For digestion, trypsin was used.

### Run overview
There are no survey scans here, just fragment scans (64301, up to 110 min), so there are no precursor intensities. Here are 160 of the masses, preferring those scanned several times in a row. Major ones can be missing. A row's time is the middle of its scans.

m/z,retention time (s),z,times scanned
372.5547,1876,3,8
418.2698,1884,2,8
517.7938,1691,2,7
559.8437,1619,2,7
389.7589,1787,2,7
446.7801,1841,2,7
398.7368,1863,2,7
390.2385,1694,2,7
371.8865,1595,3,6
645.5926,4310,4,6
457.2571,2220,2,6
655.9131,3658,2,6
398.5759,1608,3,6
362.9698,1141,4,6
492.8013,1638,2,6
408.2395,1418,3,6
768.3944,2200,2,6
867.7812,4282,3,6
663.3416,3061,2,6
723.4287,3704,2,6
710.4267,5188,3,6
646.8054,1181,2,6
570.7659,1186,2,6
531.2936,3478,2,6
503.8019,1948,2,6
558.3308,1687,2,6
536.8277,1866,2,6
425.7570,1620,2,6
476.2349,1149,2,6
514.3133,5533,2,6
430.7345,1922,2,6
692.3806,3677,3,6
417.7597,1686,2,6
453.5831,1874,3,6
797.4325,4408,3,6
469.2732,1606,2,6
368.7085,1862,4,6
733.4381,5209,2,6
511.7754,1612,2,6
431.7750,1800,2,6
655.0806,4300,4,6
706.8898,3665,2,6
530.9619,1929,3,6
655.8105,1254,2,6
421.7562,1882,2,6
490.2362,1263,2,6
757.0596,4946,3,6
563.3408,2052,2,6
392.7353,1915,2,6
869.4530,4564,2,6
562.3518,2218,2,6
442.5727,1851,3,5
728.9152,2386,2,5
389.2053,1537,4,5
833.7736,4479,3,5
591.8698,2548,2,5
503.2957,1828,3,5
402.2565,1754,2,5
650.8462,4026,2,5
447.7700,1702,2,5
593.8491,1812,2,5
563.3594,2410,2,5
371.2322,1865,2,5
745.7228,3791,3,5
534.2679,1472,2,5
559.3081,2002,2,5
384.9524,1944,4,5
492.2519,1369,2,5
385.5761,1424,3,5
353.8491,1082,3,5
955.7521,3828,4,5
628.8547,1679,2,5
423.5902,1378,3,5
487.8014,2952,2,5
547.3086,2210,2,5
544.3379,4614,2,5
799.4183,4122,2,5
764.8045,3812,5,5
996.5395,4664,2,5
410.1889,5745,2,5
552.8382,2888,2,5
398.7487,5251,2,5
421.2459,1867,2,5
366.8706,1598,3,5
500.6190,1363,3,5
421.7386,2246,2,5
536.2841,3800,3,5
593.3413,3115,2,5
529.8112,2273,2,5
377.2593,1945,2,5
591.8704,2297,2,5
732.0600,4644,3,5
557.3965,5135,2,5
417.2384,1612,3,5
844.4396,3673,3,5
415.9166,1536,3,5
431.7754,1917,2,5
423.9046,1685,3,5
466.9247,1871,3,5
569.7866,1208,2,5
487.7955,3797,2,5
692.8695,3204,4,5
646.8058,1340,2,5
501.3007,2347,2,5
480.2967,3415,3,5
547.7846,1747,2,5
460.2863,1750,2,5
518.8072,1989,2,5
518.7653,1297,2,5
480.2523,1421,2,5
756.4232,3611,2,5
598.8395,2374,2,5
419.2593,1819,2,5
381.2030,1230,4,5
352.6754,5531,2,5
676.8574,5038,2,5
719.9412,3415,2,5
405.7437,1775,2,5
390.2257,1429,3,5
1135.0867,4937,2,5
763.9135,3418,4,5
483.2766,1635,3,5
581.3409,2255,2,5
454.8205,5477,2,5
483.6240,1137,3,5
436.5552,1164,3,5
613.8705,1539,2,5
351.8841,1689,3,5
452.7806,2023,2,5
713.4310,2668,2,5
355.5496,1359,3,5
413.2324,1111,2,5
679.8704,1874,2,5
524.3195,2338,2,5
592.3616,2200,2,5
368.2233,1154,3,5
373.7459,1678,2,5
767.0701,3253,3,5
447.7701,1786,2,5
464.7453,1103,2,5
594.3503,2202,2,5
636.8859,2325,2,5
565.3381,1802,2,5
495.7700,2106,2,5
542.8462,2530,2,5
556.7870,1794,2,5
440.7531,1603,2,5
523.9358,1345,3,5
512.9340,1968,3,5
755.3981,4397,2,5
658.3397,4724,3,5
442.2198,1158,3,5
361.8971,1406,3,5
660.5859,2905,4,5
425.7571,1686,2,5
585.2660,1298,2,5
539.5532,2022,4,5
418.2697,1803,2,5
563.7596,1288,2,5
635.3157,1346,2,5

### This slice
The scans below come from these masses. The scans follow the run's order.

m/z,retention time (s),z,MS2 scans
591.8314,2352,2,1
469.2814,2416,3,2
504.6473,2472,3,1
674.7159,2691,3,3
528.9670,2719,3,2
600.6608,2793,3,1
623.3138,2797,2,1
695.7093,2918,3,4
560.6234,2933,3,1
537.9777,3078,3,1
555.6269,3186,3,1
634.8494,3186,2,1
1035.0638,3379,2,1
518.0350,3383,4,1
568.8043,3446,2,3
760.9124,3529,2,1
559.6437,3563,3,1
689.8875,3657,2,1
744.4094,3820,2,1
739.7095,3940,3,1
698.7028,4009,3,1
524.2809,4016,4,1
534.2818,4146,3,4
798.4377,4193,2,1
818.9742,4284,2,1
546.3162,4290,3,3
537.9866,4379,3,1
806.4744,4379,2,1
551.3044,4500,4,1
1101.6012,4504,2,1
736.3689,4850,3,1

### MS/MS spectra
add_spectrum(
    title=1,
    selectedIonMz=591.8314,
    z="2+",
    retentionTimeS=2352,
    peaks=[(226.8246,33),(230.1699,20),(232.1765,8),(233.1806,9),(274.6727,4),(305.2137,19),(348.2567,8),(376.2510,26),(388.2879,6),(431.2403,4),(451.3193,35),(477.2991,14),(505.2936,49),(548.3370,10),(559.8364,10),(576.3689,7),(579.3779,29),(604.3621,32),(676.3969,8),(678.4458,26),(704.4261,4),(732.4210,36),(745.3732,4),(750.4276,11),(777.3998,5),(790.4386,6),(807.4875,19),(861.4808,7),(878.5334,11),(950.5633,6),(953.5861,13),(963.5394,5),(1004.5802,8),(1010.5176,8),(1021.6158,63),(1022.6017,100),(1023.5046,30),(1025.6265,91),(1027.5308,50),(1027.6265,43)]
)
Peak identities: 777.3998 y7; 477.2991 b2 +[TMTpro]-TA; 548.3370 b3 +A; 676.3969 b4 +Q; 790.4386 b5 +N; 861.4808 b6 +A; 305.2137 intact tag
Sequence: [TMTpro]-TAAQNAFR [fairly high]

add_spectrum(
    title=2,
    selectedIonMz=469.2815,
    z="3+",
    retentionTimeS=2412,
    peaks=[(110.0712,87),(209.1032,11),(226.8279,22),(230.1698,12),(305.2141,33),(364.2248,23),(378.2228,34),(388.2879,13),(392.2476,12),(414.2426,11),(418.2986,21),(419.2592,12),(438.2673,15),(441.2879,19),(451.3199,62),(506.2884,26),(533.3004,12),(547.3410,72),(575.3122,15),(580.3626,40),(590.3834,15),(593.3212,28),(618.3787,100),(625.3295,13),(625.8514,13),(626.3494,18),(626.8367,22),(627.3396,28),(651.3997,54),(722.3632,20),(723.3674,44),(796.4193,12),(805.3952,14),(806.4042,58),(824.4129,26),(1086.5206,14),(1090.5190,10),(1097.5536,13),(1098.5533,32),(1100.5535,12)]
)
Peak identities: 451.3199 y1 +K[TMTpro]; 580.3626 y2 +E; 651.3997 y3 +A; 418.2986 b1 +[TMTpro]-L; 547.3410 b2 +Q[Deamidated]; 618.3787 b3 +A; 378.2228 b4^2+ +H; 590.3834 a3; 209.1032 AH internal; 110.0712 imm(H); 305.2141 intact tag
Sequence: [TMTpro]-LQ[Deamidated]AHAEK[TMTpro] [high]

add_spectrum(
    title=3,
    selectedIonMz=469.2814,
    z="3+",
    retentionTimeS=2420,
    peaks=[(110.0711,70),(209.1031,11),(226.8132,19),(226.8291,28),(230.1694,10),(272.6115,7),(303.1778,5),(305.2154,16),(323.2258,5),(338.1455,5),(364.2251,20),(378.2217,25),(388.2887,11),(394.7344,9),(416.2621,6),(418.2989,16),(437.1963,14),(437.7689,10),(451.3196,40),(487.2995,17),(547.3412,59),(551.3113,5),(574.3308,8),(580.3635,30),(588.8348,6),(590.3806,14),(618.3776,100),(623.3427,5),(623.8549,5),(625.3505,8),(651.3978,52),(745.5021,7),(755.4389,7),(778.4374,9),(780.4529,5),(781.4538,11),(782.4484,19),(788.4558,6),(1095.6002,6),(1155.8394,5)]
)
Same precursor as scan 2 and at about the same time. Recurring here: that scan's b1, b2, b3, b4^2+, y1, y2 and y3.
Peak identities: 451.3196 y1 +K[TMTpro]; 580.3635 y2 +E; 651.3978 y3 +A; 788.4558 y4 +H; 394.7344 y4^2+; 418.2989 b1 +[TMTpro]-L; 547.3412 b2 +Q[Deamidated]; 618.3776 b3 +A; 755.4389 b4 +H; 378.2217 b4^2+; 590.3806 a3; 209.1031 AH internal; 338.1455 Q[Deamidated]AH internal; 110.0711 imm(H); 305.2154 intact tag
Sequence: [TMTpro]-LQ[Deamidated]AHAEK[TMTpro] [high]

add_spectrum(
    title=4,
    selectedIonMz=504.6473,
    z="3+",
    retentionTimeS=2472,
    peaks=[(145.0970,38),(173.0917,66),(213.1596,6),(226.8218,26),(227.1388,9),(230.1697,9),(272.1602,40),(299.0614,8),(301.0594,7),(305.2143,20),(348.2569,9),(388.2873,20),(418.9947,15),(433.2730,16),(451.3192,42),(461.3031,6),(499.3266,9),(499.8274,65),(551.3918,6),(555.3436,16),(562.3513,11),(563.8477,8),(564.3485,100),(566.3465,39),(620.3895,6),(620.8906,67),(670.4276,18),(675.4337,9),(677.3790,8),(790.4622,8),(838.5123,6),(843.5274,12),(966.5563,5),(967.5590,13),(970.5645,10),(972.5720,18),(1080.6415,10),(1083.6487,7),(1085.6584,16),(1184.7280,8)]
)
Peak identities: 451.3192 y1 +K[TMTpro]; 566.3465 y2 +D; 499.8274 y3^2+ +K[TMTpro]; 564.3485 y4^2+ +E; 620.8906 y5^2+ +I; 670.4276 y6^2+ +V; 173.0917 b2 +TA; 272.1602 b3 +V; 555.3436 y4-H2O^2+; 145.0970 a2; 213.1596 VI internal; 562.3513 EK[TMTpro] internal; 675.4337 IEK[TMTpro] internal; 677.3790 EK[TMTpro]D internal; 790.4622 IEK[TMTpro]D internal; 305.2143 intact tag
Sequence: TAVIEK[TMTpro]DK[TMTpro] [high]

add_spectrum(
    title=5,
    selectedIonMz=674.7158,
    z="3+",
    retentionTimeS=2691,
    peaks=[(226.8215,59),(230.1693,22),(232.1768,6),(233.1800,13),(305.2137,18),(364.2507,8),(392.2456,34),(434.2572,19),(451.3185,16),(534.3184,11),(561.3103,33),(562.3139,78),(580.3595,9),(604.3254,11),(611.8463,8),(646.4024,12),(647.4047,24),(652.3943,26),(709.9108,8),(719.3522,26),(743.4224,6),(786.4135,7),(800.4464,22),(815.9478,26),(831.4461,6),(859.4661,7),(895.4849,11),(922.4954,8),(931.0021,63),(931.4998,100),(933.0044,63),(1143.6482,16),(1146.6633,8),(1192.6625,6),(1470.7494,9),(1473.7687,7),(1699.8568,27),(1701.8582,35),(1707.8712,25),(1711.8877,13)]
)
Peak identities: 451.3185 y1 +K[TMTpro]; 580.3595 y2 +E; 743.4224 y3 +Y; 800.4464 y4 +G; 652.3943 y6^2+ +AK[TMTpro]; 709.9108 y7^2+ +D; 815.9478 y9^2+ +PD; 392.2456 b1 +[TMTpro]-S; 604.3254 b3 +PD; 719.3522 b4 +D; 611.8463 b6^2+ +AK[TMTpro]; 786.4135 b9^2+ +GYE; 364.2507 a1; 831.4461 PDDAK[TMTpro] internal; 305.2137 intact tag
Sequence: [TMTpro]-SPDDAK[TMTpro]GYEK[TMTpro] [high]

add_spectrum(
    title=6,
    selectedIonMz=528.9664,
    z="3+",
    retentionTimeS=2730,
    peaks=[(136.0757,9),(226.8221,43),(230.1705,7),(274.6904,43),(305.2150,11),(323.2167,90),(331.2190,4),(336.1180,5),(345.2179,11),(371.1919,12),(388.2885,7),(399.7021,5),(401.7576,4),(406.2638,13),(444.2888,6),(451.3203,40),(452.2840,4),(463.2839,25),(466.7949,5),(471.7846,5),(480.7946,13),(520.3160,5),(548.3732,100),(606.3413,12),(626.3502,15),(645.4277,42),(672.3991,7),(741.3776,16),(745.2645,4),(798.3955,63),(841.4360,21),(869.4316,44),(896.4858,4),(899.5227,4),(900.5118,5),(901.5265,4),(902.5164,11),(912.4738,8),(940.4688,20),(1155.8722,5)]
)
Peak identities: 451.3203 y1 +K[TMTpro]; 548.3732 y2 +P; 274.6904 y2^2+; 645.4277 y3 +P; 323.2167 y3^2+; 406.2638 b1 +[TMTpro]-T; 463.2839 b2 +G; 626.3502 b3 +Y; 741.3776 b4 +D; 798.3955 b5 +G; 869.4316 b6 +A; 940.4688 b7 +A; 841.4360 a6; 912.4738 a7; 336.1180 GYD internal; 136.0757 imm(Y); 305.2150 intact tag
Sequence: [TMTpro]-TGYDGAAPPK[TMTpro] [high]

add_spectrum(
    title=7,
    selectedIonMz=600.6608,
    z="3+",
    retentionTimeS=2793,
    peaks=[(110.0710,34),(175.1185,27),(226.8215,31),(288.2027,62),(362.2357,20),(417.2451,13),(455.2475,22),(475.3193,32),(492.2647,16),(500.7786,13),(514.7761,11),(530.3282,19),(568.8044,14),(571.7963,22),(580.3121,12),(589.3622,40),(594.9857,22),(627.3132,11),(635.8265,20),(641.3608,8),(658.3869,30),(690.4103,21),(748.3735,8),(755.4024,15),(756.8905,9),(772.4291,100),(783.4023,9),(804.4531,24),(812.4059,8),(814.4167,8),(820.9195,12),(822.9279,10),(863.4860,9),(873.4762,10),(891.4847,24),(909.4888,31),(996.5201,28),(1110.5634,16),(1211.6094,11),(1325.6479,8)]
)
Peak identities: 175.1185 y1 +R; 288.2027 y2 +I; 417.2451 y3 +E; 530.3282 y4 +L; 658.3869 y5 +Q; 772.4291 y6 +N; 909.4888 y7 +H; 455.2475 y7^2+; 996.5201 y8 +S; 1110.5634 y9 +N; 1211.6094 y10 +T; 1325.6479 y11 +N; 362.2357 b1 +[TMTpro]-G; 475.3193 b2 +L; 589.3622 b3 +N; 690.4103 b4 +T; 804.4531 b5 +N; 891.4847 b6 +S; 514.7761 b7^2+ +H; 571.7963 b8^2+ +N; 635.8265 b9^2+ +Q; 756.8905 b11^2+ +LE; 641.3608 y5-NH3; 755.4024 y6-NH3; 873.4762 b6-H2O; 627.3132 b9-NH3^2+; 748.3735 b11-NH3^2+; 863.4860 a6; 594.9857 precursor-NH3^3+; 110.0710 imm(H)
Sequence: [TMTpro]-GLNTNSHNQLEIR [high]

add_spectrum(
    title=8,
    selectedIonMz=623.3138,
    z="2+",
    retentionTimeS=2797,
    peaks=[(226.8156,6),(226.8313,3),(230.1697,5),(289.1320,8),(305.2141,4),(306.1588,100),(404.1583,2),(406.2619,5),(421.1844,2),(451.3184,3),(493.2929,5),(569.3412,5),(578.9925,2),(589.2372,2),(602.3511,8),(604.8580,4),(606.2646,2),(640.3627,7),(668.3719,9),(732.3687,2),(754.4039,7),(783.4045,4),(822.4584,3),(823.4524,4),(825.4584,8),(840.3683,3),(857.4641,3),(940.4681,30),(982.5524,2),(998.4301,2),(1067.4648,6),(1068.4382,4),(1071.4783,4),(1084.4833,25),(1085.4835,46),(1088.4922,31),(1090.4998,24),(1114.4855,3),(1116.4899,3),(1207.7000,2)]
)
Peak identities: 306.1588 y2 +MR; 421.1844 y3 +D; 606.2646 y5 +NA; 840.3683 y7 +SF; 406.2619 b1 +[TMTpro]-T; 493.2929 b2 +S; 640.3627 b3 +F; 754.4039 b4 +N; 940.4681 b6 +AD; 289.1320 y2-NH3; 404.1583 y3-NH3; 589.2372 y5-NH3; 305.2141 intact tag
Sequence: [TMTpro]-TSFNADMR [high]

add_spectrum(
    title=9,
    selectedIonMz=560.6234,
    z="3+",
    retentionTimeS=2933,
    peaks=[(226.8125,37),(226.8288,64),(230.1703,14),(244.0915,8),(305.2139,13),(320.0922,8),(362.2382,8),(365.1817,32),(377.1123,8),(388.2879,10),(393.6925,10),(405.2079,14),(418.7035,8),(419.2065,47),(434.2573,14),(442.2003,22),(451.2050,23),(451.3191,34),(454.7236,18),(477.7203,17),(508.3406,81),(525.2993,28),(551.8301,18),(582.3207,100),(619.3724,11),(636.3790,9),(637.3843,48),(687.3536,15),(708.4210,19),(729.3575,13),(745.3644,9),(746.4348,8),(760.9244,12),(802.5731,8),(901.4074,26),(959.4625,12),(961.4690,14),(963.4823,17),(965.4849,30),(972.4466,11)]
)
Peak identities: 451.3191 y1 +K[TMTpro]; 508.3406 y2 +G; 637.3843 y3 +E; 708.4210 y4 +A; 362.2382 b1 +[TMTpro]-G; 525.2993 b2 +Y; 582.3207 b3 +G; 729.3575 b4 +M[Oxidation]; 901.4074 b6 +GD; 972.4466 b7 +A; 619.3724 y3-H2O; 244.0915 GDA internal; 320.0922 M[Oxidation]GD internal; 377.1123 GM[Oxidation]GD internal; 305.2139 intact tag
Sequence: [TMTpro]-GYGM[Oxidation]GDAAEGK[TMTpro] [high]

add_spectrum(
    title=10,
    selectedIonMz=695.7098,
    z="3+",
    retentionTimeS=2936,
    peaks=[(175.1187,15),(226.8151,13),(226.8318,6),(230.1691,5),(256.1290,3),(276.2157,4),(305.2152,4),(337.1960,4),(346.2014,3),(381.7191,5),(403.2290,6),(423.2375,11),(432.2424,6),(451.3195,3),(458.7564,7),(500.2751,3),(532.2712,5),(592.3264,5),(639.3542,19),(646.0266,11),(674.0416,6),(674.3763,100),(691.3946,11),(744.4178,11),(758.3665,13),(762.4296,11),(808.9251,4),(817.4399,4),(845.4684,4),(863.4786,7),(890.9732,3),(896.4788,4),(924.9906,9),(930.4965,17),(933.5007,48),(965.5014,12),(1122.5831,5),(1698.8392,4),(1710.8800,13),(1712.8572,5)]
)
Peak identities: 175.1187 y1 +R; 403.2290 y3 +LD; 532.2712 y4 +E; 758.3665 y6 +PE; 639.3542 y8^2+ +SK[TMTpro]; 817.4399 y11^2+ +QID; 808.9251 y11-NH3^2+; 744.4178 b4-CH4SO; 674.3763 precursor-CH4SO^3+; 305.2152 intact tag
Sequence: [TMTpro]-M[Oxidation]QIDSK[TMTpro]PEELDR [high]

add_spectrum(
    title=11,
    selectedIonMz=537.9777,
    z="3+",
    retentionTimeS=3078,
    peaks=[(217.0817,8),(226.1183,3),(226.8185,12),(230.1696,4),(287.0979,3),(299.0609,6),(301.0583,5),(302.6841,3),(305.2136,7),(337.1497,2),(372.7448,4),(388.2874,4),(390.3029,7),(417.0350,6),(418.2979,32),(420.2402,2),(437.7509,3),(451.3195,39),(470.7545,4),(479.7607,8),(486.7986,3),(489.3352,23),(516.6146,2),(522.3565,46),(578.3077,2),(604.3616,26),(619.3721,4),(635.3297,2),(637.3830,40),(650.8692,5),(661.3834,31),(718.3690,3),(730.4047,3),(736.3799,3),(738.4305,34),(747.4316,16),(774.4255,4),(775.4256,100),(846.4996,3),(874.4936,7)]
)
Peak identities: 451.3195 y1 +K[TMTpro]; 522.3565 y2 +A; 637.3830 y3 +D; 738.4305 y4 +T; 418.2979 b1 +[TMTpro]-I; 489.3352 b2 +A; 604.3616 b3 +D; 661.3834 b4 +G; 775.4256 b5 +N; 874.4936 b6 +V; 619.3721 y3-H2O; 390.3029 a1; 747.4316 a5; 846.4996 a6; 217.0817 TD internal; 287.0979 DGN internal; 305.2136 intact tag
Sequence: [TMTpro]-IADGNVTDAK[TMTpro] [high]

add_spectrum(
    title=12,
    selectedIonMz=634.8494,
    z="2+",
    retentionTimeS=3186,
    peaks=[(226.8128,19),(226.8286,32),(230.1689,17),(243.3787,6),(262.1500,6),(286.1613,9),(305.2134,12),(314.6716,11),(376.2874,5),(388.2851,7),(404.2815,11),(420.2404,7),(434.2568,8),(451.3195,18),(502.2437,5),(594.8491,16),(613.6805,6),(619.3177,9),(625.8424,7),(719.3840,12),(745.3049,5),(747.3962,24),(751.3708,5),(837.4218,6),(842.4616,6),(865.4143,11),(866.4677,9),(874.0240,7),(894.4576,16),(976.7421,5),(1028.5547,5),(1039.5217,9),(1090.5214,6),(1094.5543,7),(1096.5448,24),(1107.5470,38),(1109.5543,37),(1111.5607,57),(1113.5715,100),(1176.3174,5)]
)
Peak identities: 262.1500 y2 +SR; 751.3708 y6; 865.4143 y7 +N; 404.2815 b1 +[TMTpro]-V; 747.3962 b4 +NDN; 894.4576 b5 +F; 619.3177 y5-NH3; 376.2874 a1; 866.4677 a5; 625.8424 precursor-H2O^2+; 305.2134 intact tag
Sequence: [TMTpro]-VNDNFISR [medium]

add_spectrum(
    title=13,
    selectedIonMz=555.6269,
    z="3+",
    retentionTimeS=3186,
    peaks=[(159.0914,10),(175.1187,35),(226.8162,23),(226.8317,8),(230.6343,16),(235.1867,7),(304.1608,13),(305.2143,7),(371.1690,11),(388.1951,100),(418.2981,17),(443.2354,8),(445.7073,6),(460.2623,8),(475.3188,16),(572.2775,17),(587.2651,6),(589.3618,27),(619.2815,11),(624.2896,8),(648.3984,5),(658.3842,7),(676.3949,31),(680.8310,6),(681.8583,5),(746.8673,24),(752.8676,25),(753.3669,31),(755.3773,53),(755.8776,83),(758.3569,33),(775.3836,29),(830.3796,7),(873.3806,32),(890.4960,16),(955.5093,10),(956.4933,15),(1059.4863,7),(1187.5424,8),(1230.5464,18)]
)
Peak identities: 175.1187 y1 +R; 304.1608 y2 +E; 460.2623 y3 +R; 230.6343 y3^2+; 775.3836 y5 +WE; 388.1951 y5^2+; 445.7073 y6^2+ +D; 624.2896 y10^2+; 418.2981 b1 +[TMTpro]-L; 475.3188 b2 +G; 589.3618 b3 +N; 676.3949 b4 +S; 890.4960 b6 +VD; 443.2354 y3-NH3; 572.2775 y4-NH3; 758.3569 y5-NH3; 873.3806 y6-NH3; 1059.4863 y8-NH3; 587.2651 y9-NH3^2+; 1230.5464 y10-NH3; 658.3842 b4-H2O; 648.3984 a4; 159.0914 imm(W); 305.2143 intact tag
Sequence: [TMTpro]-LGNSVDWERER [high]

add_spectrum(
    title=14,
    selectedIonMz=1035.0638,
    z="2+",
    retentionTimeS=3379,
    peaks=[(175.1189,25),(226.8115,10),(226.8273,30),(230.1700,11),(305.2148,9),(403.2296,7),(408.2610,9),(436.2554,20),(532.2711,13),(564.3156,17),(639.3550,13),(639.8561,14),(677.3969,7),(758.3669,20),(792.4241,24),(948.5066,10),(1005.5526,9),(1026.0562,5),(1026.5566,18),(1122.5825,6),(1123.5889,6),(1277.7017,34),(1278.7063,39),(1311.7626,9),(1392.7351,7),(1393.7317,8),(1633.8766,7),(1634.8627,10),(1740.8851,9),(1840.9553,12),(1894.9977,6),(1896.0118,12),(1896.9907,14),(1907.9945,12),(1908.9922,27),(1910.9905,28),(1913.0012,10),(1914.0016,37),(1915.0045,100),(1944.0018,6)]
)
Relative to scan 10, the neutral mass is about 15.99 Da lighter. Recurring here: scan 10's y1, y3, y4, y6 and y8^2+.
Peak identities: 175.1189 y1 +R; 403.2296 y3 +LD; 532.2711 y4 +E; 758.3669 y6 +PE; 1277.7017 y8 +SK[TMTpro]; 639.3550 y8^2+; 1392.7351 y9 +D; 1633.8766 y11 +QI; 436.2554 b1 +[TMTpro]-M; 564.3156 b2 +Q; 677.3969 b3 +I; 792.4241 b4 +D; 1311.7626 b6 +SK[TMTpro]; 1894.9977 b11; 408.2610 a1; 1026.0562 precursor-H2O^2+; 1026.5566 precursor-NH3^2+; 305.2148 intact tag; 639.8561 y8^2+ isotope; 1278.7063 y8 isotope; 1393.7317 y9 isotope; 1896.0118 b11 isotope
Sequence: [TMTpro]-MQIDSK[TMTpro]PEELDR [high]

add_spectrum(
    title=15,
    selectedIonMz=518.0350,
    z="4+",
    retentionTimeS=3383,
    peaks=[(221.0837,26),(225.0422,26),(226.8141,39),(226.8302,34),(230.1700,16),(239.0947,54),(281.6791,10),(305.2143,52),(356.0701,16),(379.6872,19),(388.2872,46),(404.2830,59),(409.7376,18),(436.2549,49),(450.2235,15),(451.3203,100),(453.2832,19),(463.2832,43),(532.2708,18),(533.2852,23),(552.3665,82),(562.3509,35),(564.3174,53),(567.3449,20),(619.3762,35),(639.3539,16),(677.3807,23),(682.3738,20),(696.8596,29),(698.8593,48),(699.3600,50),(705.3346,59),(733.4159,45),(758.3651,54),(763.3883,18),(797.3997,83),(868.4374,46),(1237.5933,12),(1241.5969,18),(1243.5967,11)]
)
The same neutral mass as scan 14, at another charge and at about the same time. The peaks in common include scan 14's b1, b2, y4, y6 and y8^2+.
Peak identities: 532.2708 y4; 758.3651 y6 +PE; 379.6872 y6^2+; 639.3539 y8^2+ +SK[TMTpro]; 696.8596 y9^2+ +D; 436.2549 b1 +[TMTpro]-M; 564.3174 b2 +Q; 305.2143 intact tag
Sequence: [TMTpro]-MQIDSK[TMTpro]PEELDR [high]

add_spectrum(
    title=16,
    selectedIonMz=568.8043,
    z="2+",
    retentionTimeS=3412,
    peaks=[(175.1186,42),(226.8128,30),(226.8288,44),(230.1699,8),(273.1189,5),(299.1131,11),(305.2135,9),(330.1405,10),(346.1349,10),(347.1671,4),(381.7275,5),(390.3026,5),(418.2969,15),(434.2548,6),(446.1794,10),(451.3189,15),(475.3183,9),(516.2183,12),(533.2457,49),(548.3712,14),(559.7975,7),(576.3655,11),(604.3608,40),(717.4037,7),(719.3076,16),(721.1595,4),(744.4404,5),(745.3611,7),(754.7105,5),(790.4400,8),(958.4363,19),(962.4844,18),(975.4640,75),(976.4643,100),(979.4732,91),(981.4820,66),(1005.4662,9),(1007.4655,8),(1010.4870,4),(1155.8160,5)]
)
Peak identities: 175.1186 y1 +R; 347.1671 y3 +GD; 533.2457 y4 +W; 719.3076 y6 +GE; 418.2969 b1 +[TMTpro]-L; 475.3183 b2 +G; 604.3608 b3 +E; 790.4400 b4 +W; 962.4844 b6 +GD; 273.1189 y2-NH3; 330.1405 y3-NH3; 516.2183 y4-NH3; 390.3026 a1; 576.3655 a3; 559.7975 precursor-H2O^2+; 305.2135 intact tag
Sequence: [TMTpro]-LGEWGDR [high]

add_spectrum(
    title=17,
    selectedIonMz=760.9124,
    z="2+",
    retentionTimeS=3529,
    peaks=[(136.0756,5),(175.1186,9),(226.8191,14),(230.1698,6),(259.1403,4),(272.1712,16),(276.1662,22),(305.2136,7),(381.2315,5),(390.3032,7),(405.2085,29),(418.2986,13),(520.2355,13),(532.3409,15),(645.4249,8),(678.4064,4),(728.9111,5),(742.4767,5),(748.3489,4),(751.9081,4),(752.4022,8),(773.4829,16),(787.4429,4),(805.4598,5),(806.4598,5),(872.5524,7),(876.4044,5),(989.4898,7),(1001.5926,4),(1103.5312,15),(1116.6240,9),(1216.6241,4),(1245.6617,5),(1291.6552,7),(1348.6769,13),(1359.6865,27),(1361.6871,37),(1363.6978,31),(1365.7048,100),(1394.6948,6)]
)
Peak identities: 175.1186 y1 +R; 276.1662 y2 +T; 405.2085 y3 +E; 520.2355 y4 +D; 748.3489 y6 +VE; 876.4044 y7 +Q; 989.4898 y8 +L; 1103.5312 y9 +N; 418.2986 b1 +[TMTpro]-L; 532.3409 b2 +N; 645.4249 b3 +L; 773.4829 b4 +Q; 872.5524 b5 +V; 1001.5926 b6 +E; 1116.6240 b7 +D; 1245.6617 b8 +E; 259.1403 y2-NH3; 390.3032 a1; 751.9081 precursor-H2O^2+; 752.4022 precursor-NH3^2+; 305.2136 intact tag
Sequence: [TMTpro]-LNLQVEDETR [high]

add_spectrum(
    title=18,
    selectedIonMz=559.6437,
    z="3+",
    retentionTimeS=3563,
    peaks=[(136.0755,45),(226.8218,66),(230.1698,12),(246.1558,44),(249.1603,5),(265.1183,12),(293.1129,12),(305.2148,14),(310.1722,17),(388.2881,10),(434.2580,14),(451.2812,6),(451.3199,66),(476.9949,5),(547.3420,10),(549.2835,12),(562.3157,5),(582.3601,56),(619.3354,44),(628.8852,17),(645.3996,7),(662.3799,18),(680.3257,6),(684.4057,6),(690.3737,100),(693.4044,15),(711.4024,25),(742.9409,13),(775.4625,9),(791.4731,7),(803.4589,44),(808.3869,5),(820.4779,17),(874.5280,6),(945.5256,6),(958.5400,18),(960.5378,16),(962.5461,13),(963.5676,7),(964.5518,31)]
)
Peak identities: 451.3199 y1 +K[TMTpro]; 582.3601 y2 +M; 711.4024 y3 +E; 434.2580 b1 +[TMTpro]-E; 562.3157 b2 +Q; 619.3354 b3 +G; 690.3737 b4 +A; 803.4589 b5 +I; 662.3799 a4; 775.4625 a5; 265.1183 YE-CO internal; 293.1129 YE internal; 136.0755 imm(Y); 305.2148 intact tag
Sequence: [TMTpro]-EQGAIYEMK[TMTpro] [high]

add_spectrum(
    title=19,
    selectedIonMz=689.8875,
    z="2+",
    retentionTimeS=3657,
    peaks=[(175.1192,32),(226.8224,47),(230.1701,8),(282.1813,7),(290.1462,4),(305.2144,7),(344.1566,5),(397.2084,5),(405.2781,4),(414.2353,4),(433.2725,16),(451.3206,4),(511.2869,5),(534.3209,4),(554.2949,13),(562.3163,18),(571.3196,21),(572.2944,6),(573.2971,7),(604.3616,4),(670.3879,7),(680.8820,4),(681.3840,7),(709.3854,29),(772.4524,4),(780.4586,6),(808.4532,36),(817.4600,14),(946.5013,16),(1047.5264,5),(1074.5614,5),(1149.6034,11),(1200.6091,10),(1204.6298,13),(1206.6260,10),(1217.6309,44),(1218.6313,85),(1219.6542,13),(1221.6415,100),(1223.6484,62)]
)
Peak identities: 175.1192 y1 +R; 290.1462 y2 +D; 571.3196 y5 +PLA; 670.3879 y6 +V; 817.4600 y7 +F; 946.5013 y8 +E; 433.2725 b1 +[TMTpro]-Q; 562.3163 b2 +E; 709.3854 b3 +F; 808.4532 b4 +V; 344.1566 y3-NH3; 554.2949 y5-NH3; 405.2781 a1; 534.3209 a2; 780.4586 a4; 680.8820 precursor-H2O^2+; 282.1813 PLA internal; 397.2084 PLAD internal; 305.2144 intact tag
Sequence: [TMTpro]-QEFVPLADR [high]

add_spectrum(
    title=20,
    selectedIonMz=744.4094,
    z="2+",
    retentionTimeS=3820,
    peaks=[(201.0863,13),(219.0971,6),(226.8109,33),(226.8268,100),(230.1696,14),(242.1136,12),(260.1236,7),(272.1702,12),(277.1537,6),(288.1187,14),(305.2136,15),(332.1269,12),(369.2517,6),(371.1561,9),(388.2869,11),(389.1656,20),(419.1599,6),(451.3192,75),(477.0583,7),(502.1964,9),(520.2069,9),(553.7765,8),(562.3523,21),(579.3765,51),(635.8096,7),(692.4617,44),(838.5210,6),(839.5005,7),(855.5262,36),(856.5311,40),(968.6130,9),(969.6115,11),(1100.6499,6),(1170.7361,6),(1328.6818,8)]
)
Peak identities: 451.3192 y1 +K[TMTpro]; 579.3765 y2 +Q; 692.4617 y3 +L; 855.5262 y4 +Y; 968.6130 y5 +L; 260.1236 b3 +TSA; 389.1656 b4 +E; 520.2069 b5 +M; 562.3523 y2-NH3; 242.1136 b3-H2O; 371.1561 b4-H2O; 502.1964 b5-H2O; 201.0863 AE internal; 277.1537 LY internal; 288.1187 SAE internal; 332.1269 AEM internal; 419.1599 SAEM internal; 305.2136 intact tag; 969.6115 y5 isotope
Sequence: TSAEMLYLQK[TMTpro] [high]

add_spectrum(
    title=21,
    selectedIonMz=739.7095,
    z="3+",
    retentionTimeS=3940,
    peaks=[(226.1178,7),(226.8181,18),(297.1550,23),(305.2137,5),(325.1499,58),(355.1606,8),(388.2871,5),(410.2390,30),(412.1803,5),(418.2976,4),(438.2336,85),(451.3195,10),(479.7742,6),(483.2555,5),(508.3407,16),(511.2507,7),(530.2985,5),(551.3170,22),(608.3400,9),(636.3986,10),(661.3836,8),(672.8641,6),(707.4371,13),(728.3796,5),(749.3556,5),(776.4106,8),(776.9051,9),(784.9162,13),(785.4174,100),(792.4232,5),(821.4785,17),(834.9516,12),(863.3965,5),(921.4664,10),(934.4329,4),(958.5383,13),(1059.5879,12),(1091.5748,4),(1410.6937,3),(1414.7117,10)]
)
Peak identities: 451.3195 y1 +K[TMTpro]; 418.2976 b1 +[TMTpro]-L; 661.3836 b3 +EN; 792.4232 b4 +M; 921.4664 b5 +E; 1091.5748 b7 +IG; 305.2137 intact tag
Sequence: [TMTpro]-LENMEIGPEGNMM[Oxidation]K[TMTpro] [low]; [TMTpro]-LENMEIGPEGNM[Oxidation]MK[TMTpro] [low]
Too few site-determining ions to place the modification firmly.

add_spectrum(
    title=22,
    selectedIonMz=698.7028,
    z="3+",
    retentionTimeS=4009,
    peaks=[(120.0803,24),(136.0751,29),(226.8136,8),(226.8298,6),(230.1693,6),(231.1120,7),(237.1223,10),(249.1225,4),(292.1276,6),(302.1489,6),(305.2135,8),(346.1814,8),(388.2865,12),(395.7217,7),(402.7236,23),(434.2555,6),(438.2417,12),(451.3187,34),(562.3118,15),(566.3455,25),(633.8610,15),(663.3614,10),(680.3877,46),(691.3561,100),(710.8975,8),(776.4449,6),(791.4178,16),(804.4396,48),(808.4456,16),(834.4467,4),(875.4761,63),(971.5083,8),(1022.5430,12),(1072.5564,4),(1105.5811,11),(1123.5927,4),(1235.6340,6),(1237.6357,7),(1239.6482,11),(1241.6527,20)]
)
Peak identities: 451.3187 y1 +K[TMTpro]; 566.3455 y2 +D; 680.3877 y3 +N; 808.4456 y4 +Q; 971.5083 y5 +Y; 1072.5564 y6 +T; 434.2555 b1 +[TMTpro]-E; 562.3118 b3 +GA; 691.3561 b4 +E; 804.4396 b5 +L; 875.4761 b6 +A; 1022.5430 b7 +F; 1123.5927 b8 +T; 663.3614 y3-NH3; 791.4178 y4-NH3; 395.7217 y4-H2O^2+; 1105.5811 b8-H2O; 776.4449 a5; 231.1120 FT-H2O internal; 249.1225 FT internal; 292.1276 YQ internal; 120.0803 imm(F); 136.0751 imm(Y); 305.2135 intact tag
Sequence: [TMTpro]-EGAELAFTYQNDK[TMTpro] [high]

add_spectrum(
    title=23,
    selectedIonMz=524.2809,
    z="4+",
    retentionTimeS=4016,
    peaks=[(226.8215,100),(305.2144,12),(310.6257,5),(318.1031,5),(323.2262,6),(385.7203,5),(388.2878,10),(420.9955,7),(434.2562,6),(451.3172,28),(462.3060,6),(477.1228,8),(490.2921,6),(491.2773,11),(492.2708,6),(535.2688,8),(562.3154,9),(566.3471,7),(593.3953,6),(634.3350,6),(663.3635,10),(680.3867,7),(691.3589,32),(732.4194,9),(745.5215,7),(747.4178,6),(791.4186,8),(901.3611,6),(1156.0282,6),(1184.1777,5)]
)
Same neutral mass as scan 22, at another charge and at about the same time. The peaks in common include that scan's b1, b3, b4, y1, y2 and y3.
Peak identities: 451.3172 y1 +K[TMTpro]; 566.3471 y2 +D; 680.3867 y3 +N; 434.2562 b1 +[TMTpro]-E; 491.2773 b2 +G; 562.3154 b3 +A; 691.3589 b4 +E; 663.3635 y3-NH3; 791.4186 y4-NH3; 305.2144 intact tag
Sequence: [TMTpro]-EGAELAFTYQNDK[TMTpro] [high]

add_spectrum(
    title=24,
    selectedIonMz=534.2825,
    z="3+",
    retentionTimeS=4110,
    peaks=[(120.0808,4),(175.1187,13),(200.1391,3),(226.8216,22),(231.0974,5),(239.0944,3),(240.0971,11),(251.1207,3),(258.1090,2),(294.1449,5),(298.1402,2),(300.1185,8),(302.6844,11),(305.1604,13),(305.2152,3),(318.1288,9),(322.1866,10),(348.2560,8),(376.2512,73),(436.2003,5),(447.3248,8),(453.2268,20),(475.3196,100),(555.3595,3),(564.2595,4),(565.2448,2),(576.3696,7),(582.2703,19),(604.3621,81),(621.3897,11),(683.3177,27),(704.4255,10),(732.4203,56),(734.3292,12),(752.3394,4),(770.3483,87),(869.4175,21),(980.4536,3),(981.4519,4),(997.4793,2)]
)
Peak identities: 175.1187 y1 +R; 322.1866 y2 +F; 453.2268 y3 +M; 582.2703 y4 +E; 683.3177 y5 +T; 770.3483 y6 +S; 869.4175 y7 +V; 997.4793 y8 +Q; 376.2512 b1 +[TMTpro]-A; 475.3196 b2 +V; 604.3621 b3 +E; 732.4203 b4 +Q; 305.1604 y2-NH3; 436.2003 y3-NH3; 564.2595 y4-H2O; 565.2448 y4-NH3; 752.3394 y6-H2O; 980.4536 y8-NH3; 348.2560 a1; 447.3248 a2; 576.3696 a3; 704.4255 a4; 231.0974 TE internal; 240.0971 EQ-H2O internal; 258.1090 EQ internal; 300.1185 STE-H2O internal; 318.1288 STE internal; 120.0808 imm(F); 305.2152 intact tag; 981.4519 y8-NH3 isotope
Sequence: [TMTpro]-AVEQVSTEMFR [high]

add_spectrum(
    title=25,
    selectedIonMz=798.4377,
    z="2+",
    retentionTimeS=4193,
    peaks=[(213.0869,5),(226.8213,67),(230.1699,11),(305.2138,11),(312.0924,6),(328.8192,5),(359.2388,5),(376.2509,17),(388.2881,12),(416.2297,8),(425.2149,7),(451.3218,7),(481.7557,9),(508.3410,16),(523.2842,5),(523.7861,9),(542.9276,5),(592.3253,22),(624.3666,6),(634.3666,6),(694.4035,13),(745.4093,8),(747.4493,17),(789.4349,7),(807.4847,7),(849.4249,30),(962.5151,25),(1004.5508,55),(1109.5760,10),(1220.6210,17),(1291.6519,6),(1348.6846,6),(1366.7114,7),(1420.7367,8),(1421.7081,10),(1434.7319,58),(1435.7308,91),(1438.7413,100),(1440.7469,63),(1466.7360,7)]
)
Peak identities: 359.2388 y3 +AIR; 634.3666 y5 +FQ; 747.4493 y6 +I; 1004.5508 y8 +QE; 1220.6210 y10 +TD; 376.2509 b1 +[TMTpro]-A; 592.3253 b3 +TD; 849.4249 b5 +QE; 962.5151 b6 +I; 1109.5760 b7 +F; 1291.6519 b9-NH3; 789.4349 precursor-H2O^2+; 305.2138 intact tag
Sequence: [TMTpro]-ATDQEIFQAIR [high]

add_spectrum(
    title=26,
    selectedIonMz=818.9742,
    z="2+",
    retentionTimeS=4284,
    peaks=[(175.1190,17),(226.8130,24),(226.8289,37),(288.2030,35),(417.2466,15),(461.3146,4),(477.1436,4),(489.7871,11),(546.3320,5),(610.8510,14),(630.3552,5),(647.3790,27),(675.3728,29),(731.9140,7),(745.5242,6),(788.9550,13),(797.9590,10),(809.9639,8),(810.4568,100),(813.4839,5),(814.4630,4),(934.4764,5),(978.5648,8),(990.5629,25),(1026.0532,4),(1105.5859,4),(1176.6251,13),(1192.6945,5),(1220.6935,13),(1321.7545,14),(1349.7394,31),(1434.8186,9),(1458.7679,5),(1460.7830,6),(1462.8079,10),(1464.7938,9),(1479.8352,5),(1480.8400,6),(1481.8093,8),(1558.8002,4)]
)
Peak identities: 175.1190 y1 +R; 288.2030 y2 +L; 417.2466 y3 +E; 990.5629 y8; 1105.5859 y9 +D; 1176.6251 y10 +A; 461.3146 b1 +[TMTpro]-R; 647.3790 b3 +AD; 978.5648 b6 +AIF; 489.7871 b6^2+; 546.3320 b7^2+ +I; 1220.6935 b8 +E; 610.8510 b8^2+; 1349.7394 b9 +E; 675.3728 b9^2+; 731.9140 b10^2+ +L; 630.3552 b3-NH3; 813.4839 b5-H2O; 1192.6945 a8; 809.9639 precursor-H2O^2+; 810.4568 precursor-NH3^2+
Sequence: [TMTpro]-RADAIFIEELR [high]

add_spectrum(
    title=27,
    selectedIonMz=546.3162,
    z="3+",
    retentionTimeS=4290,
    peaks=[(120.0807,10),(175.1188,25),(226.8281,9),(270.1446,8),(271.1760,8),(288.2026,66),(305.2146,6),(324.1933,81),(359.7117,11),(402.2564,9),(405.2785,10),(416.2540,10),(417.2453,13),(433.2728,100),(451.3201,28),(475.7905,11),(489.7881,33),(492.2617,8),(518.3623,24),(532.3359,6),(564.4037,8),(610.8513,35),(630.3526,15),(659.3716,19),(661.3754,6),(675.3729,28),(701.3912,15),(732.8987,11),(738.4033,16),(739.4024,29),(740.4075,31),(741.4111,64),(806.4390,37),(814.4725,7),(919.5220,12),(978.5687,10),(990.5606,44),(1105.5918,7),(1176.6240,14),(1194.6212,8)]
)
Same neutral mass as scan 26, at another charge and at about the same time. The peaks in common include that scan's b8^2+, b9^2+, y1, y2, y3, y8, y9 and y10.
Peak identities: 175.1188 y1 +R; 288.2026 y2 +L; 417.2453 y3 +E; 659.3716 y5 +IE; 806.4390 y6 +F; 919.5220 y7 +I; 990.5606 y8 +A; 1105.5918 y9 +D; 1176.6240 y10 +A; 324.1933 b3^2+ +[TMTpro]-RAD; 359.7117 b4^2+ +A; 416.2540 b5^2+ +I; 978.5687 b6 +F; 489.7881 b6^2+; 610.8513 b8^2+ +IE; 675.3729 b9^2+ +E; 271.1760 y2-NH3; 630.3526 b3-NH3; 701.3912 b4-NH3; 814.4725 b5-NH3; 120.0807 imm(F); 305.2146 intact tag
Sequence: [TMTpro]-RADAIFIEELR [high]

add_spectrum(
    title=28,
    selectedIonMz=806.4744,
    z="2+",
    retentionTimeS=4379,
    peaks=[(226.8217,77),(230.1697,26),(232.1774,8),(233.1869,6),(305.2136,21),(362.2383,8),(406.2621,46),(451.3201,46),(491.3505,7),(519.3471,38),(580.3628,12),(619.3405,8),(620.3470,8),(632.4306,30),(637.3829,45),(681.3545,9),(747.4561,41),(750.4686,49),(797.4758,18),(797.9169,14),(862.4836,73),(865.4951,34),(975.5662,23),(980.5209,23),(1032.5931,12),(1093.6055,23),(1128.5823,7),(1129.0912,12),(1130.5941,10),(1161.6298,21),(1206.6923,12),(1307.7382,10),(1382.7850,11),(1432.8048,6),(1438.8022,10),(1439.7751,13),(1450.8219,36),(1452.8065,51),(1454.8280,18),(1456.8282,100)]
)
Peak identities: 451.3201 y1 +K[TMTpro]; 580.3628 y2 +E; 637.3829 y3 +G; 750.4686 y4 +L; 865.4951 y5 +D; 980.5209 y6 +D; 1093.6055 y7 +I; 1206.6923 y8 +I; 406.2621 b1 +[TMTpro]-T; 519.3471 b2 +I; 632.4306 b3 +I; 747.4561 b4 +D; 862.4836 b5 +D; 975.5662 b6 +L; 1032.5931 b7 +G; 1161.6298 b8 +E; 491.3505 a2; 797.4758 precursor-H2O^2+; 305.2136 intact tag
Sequence: [TMTpro]-TIIDDLGEK[TMTpro] [high]

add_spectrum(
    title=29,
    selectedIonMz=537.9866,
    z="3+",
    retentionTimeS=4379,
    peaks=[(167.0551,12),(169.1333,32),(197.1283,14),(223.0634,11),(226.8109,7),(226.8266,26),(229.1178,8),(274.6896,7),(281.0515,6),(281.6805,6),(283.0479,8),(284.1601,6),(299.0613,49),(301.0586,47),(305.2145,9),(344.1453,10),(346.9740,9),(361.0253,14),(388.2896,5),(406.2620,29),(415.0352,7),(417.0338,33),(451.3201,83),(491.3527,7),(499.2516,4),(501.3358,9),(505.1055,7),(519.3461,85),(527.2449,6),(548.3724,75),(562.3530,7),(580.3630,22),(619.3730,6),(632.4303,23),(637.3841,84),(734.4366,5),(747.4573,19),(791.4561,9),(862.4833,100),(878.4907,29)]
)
The same neutral mass as scan 28, at another charge and at about the same time. The peaks in common include that scan's b1, b2, b3, b4, b5, y1, y2 and y3.
Peak identities: 451.3201 y1 +K[TMTpro]; 580.3630 y2 +E; 637.3841 y3 +G; 406.2620 b1 +[TMTpro]-T; 519.3461 b2 +I; 632.4303 b3 +I; 747.4573 b4 +D; 862.4833 b5 +D; 562.3530 y2-H2O; 281.6805 y2-H2O^2+; 619.3730 y3-H2O; 501.3358 b2-H2O; 491.3527 a2; 229.1178 ID internal; 344.1453 IDD internal; 305.2145 intact tag
Sequence: [TMTpro]-TIIDDLGEK[TMTpro] [high]

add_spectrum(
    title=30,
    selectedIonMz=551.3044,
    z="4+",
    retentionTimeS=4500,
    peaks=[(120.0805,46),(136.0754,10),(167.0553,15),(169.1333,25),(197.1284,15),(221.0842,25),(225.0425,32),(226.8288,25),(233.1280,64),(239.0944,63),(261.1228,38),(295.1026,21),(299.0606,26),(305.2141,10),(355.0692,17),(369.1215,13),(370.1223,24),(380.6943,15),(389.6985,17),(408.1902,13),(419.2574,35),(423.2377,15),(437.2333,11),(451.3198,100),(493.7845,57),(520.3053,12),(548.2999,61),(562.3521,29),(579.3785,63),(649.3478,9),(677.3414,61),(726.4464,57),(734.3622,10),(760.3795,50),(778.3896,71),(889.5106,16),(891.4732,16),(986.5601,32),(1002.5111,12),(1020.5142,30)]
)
Peak identities: 451.3198 y1 +K[TMTpro]; 579.3785 y2 +Q; 726.4464 y3 +F; 889.5106 y4 +Y; 986.5601 y5 +P; 493.7845 y5^2+; 419.2574 b1 +[TMTpro]-N; 548.2999 b2 +E; 677.3414 b3 +E; 778.3896 b4 +T; 891.4732 b5 +L; 1020.5142 b6 +E; 562.3521 y2-NH3; 760.3795 b4-H2O; 1002.5111 b6-H2O; 520.3053 a2; 649.3478 a3; 169.1333 PV-CO internal; 197.1284 PV internal; 233.1280 PY-CO internal; 261.1228 PY internal; 408.1902 PYF internal; 120.0805 imm(F); 136.0754 imm(Y); 305.2141 intact tag
Sequence: [TMTpro]-NEETLEPVPYFQK[TMTpro] [high]

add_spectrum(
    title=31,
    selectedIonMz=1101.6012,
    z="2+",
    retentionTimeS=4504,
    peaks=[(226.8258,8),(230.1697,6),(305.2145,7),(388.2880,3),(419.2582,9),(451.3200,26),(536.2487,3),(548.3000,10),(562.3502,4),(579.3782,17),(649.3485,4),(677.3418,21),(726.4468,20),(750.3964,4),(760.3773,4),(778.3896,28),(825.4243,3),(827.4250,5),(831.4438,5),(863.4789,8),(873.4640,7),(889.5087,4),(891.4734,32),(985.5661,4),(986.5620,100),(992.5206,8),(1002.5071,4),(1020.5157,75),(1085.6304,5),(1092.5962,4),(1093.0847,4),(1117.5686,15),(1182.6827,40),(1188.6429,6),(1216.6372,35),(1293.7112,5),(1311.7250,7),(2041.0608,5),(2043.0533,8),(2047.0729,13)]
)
Same neutral mass as scan 30, in a different charge state and at about the same time. The peaks in common include that scan's b4, b5, b6, y1, y2, y3, y4 and y5.
Peak identities: 451.3200 y1 +K[TMTpro]; 579.3782 y2 +Q; 726.4468 y3 +F; 889.5087 y4 +Y; 986.5620 y5 +P; 1085.6304 y6 +V; 1182.6827 y7 +P; 1311.7250 y8 +E; 419.2582 b1 +[TMTpro]-N; 548.3000 b2 +E; 677.3418 b3 +E; 778.3896 b4 +T; 891.4734 b5 +L; 1020.5157 b6 +E; 1117.5686 b7 +P; 1216.6372 b8 +V; 562.3502 y2-NH3; 1293.7112 y8-H2O; 760.3773 b4-H2O; 873.4640 b5-H2O; 1002.5071 b6-H2O; 649.3485 a3; 750.3964 a4; 863.4789 a5; 992.5206 a6; 1188.6429 a8; 1092.5962 precursor-H2O^2+; 1093.0847 precursor-NH3^2+; 536.2487 PYFQ internal; 305.2145 intact tag
Sequence: [TMTpro]-NEETLEPVPYFQK[TMTpro] [high]

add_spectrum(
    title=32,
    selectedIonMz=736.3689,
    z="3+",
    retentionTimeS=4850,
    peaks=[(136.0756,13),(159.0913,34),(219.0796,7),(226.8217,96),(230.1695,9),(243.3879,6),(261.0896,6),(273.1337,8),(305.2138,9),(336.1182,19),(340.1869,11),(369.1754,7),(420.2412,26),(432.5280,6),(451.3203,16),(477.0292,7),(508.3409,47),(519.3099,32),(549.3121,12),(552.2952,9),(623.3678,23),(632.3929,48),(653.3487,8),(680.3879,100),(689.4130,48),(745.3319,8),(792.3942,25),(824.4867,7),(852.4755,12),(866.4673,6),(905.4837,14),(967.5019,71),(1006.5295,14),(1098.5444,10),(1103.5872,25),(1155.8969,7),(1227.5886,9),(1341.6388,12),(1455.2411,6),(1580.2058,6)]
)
Peak identities: 451.3203 y1 +K[TMTpro]; 508.3409 y2 +G; 623.3678 y3 +D; 680.3879 y4 +G; 866.4673 y5 +W; 420.2412 b1 +[TMTpro]-D; 519.3099 b2 +V; 632.3929 b3 +L; 689.4130 b4 +G; 852.4755 b5 +Y; 967.5019 b6 +D; 1098.5444 b7 +M; 1227.5886 b8 +E; 1341.6388 b9 +N; 824.4867 a5; 261.0896 ME internal; 336.1182 GYD internal; 136.0756 imm(Y); 159.0913 imm(W); 305.2138 intact tag
Sequence: [TMTpro]-DVLGYDMENWGDGK[TMTpro] [high]

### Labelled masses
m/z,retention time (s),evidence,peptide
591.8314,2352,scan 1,[TMTpro]-TAAQNAFR
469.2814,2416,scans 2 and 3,[TMTpro]-LQ[Deamidated]AHAEK[TMTpro]
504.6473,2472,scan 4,TAVIEK[TMTpro]DK[TMTpro]
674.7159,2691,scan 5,[TMTpro]-SPDDAK[TMTpro]GYEK[TMTpro]
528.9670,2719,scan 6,[TMTpro]-TGYDGAAPPK[TMTpro]
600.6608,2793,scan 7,[TMTpro]-GLNTNSHNQLEIR
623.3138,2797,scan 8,[TMTpro]-TSFNADMR
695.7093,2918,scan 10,[TMTpro]-M[Oxidation]QIDSK[TMTpro]PEELDR
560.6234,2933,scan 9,[TMTpro]-GYGM[Oxidation]GDAAEGK[TMTpro]
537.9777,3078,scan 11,[TMTpro]-IADGNVTDAK[TMTpro]
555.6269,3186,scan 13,[TMTpro]-LGNSVDWERER
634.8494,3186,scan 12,[TMTpro]-VNDNFISR (uncertain)
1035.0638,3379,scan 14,[TMTpro]-MQIDSK[TMTpro]PEELDR
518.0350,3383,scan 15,[TMTpro]-MQIDSK[TMTpro]PEELDR
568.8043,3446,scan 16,[TMTpro]-LGEWGDR
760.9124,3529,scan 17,[TMTpro]-LNLQVEDETR
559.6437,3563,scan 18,[TMTpro]-EQGAIYEMK[TMTpro]
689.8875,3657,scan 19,[TMTpro]-QEFVPLADR
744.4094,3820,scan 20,TSAEMLYLQK[TMTpro]
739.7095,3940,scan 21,[TMTpro]-LENMEIGPEGNMM[Oxidation]K[TMTpro] (site uncertain)
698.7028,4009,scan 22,[TMTpro]-EGAELAFTYQNDK[TMTpro]
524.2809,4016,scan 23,[TMTpro]-EGAELAFTYQNDK[TMTpro]
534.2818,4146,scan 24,[TMTpro]-AVEQVSTEMFR
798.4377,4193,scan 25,[TMTpro]-ATDQEIFQAIR
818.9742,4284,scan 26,[TMTpro]-RADAIFIEELR
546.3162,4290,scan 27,[TMTpro]-RADAIFIEELR
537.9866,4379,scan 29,[TMTpro]-TIIDDLGEK[TMTpro]
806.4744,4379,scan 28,[TMTpro]-TIIDDLGEK[TMTpro]
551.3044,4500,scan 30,[TMTpro]-NEETLEPVPYFQK[TMTpro]
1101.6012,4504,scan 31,[TMTpro]-NEETLEPVPYFQK[TMTpro]
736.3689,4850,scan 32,[TMTpro]-DVLGYDMENWGDGK[TMTpro]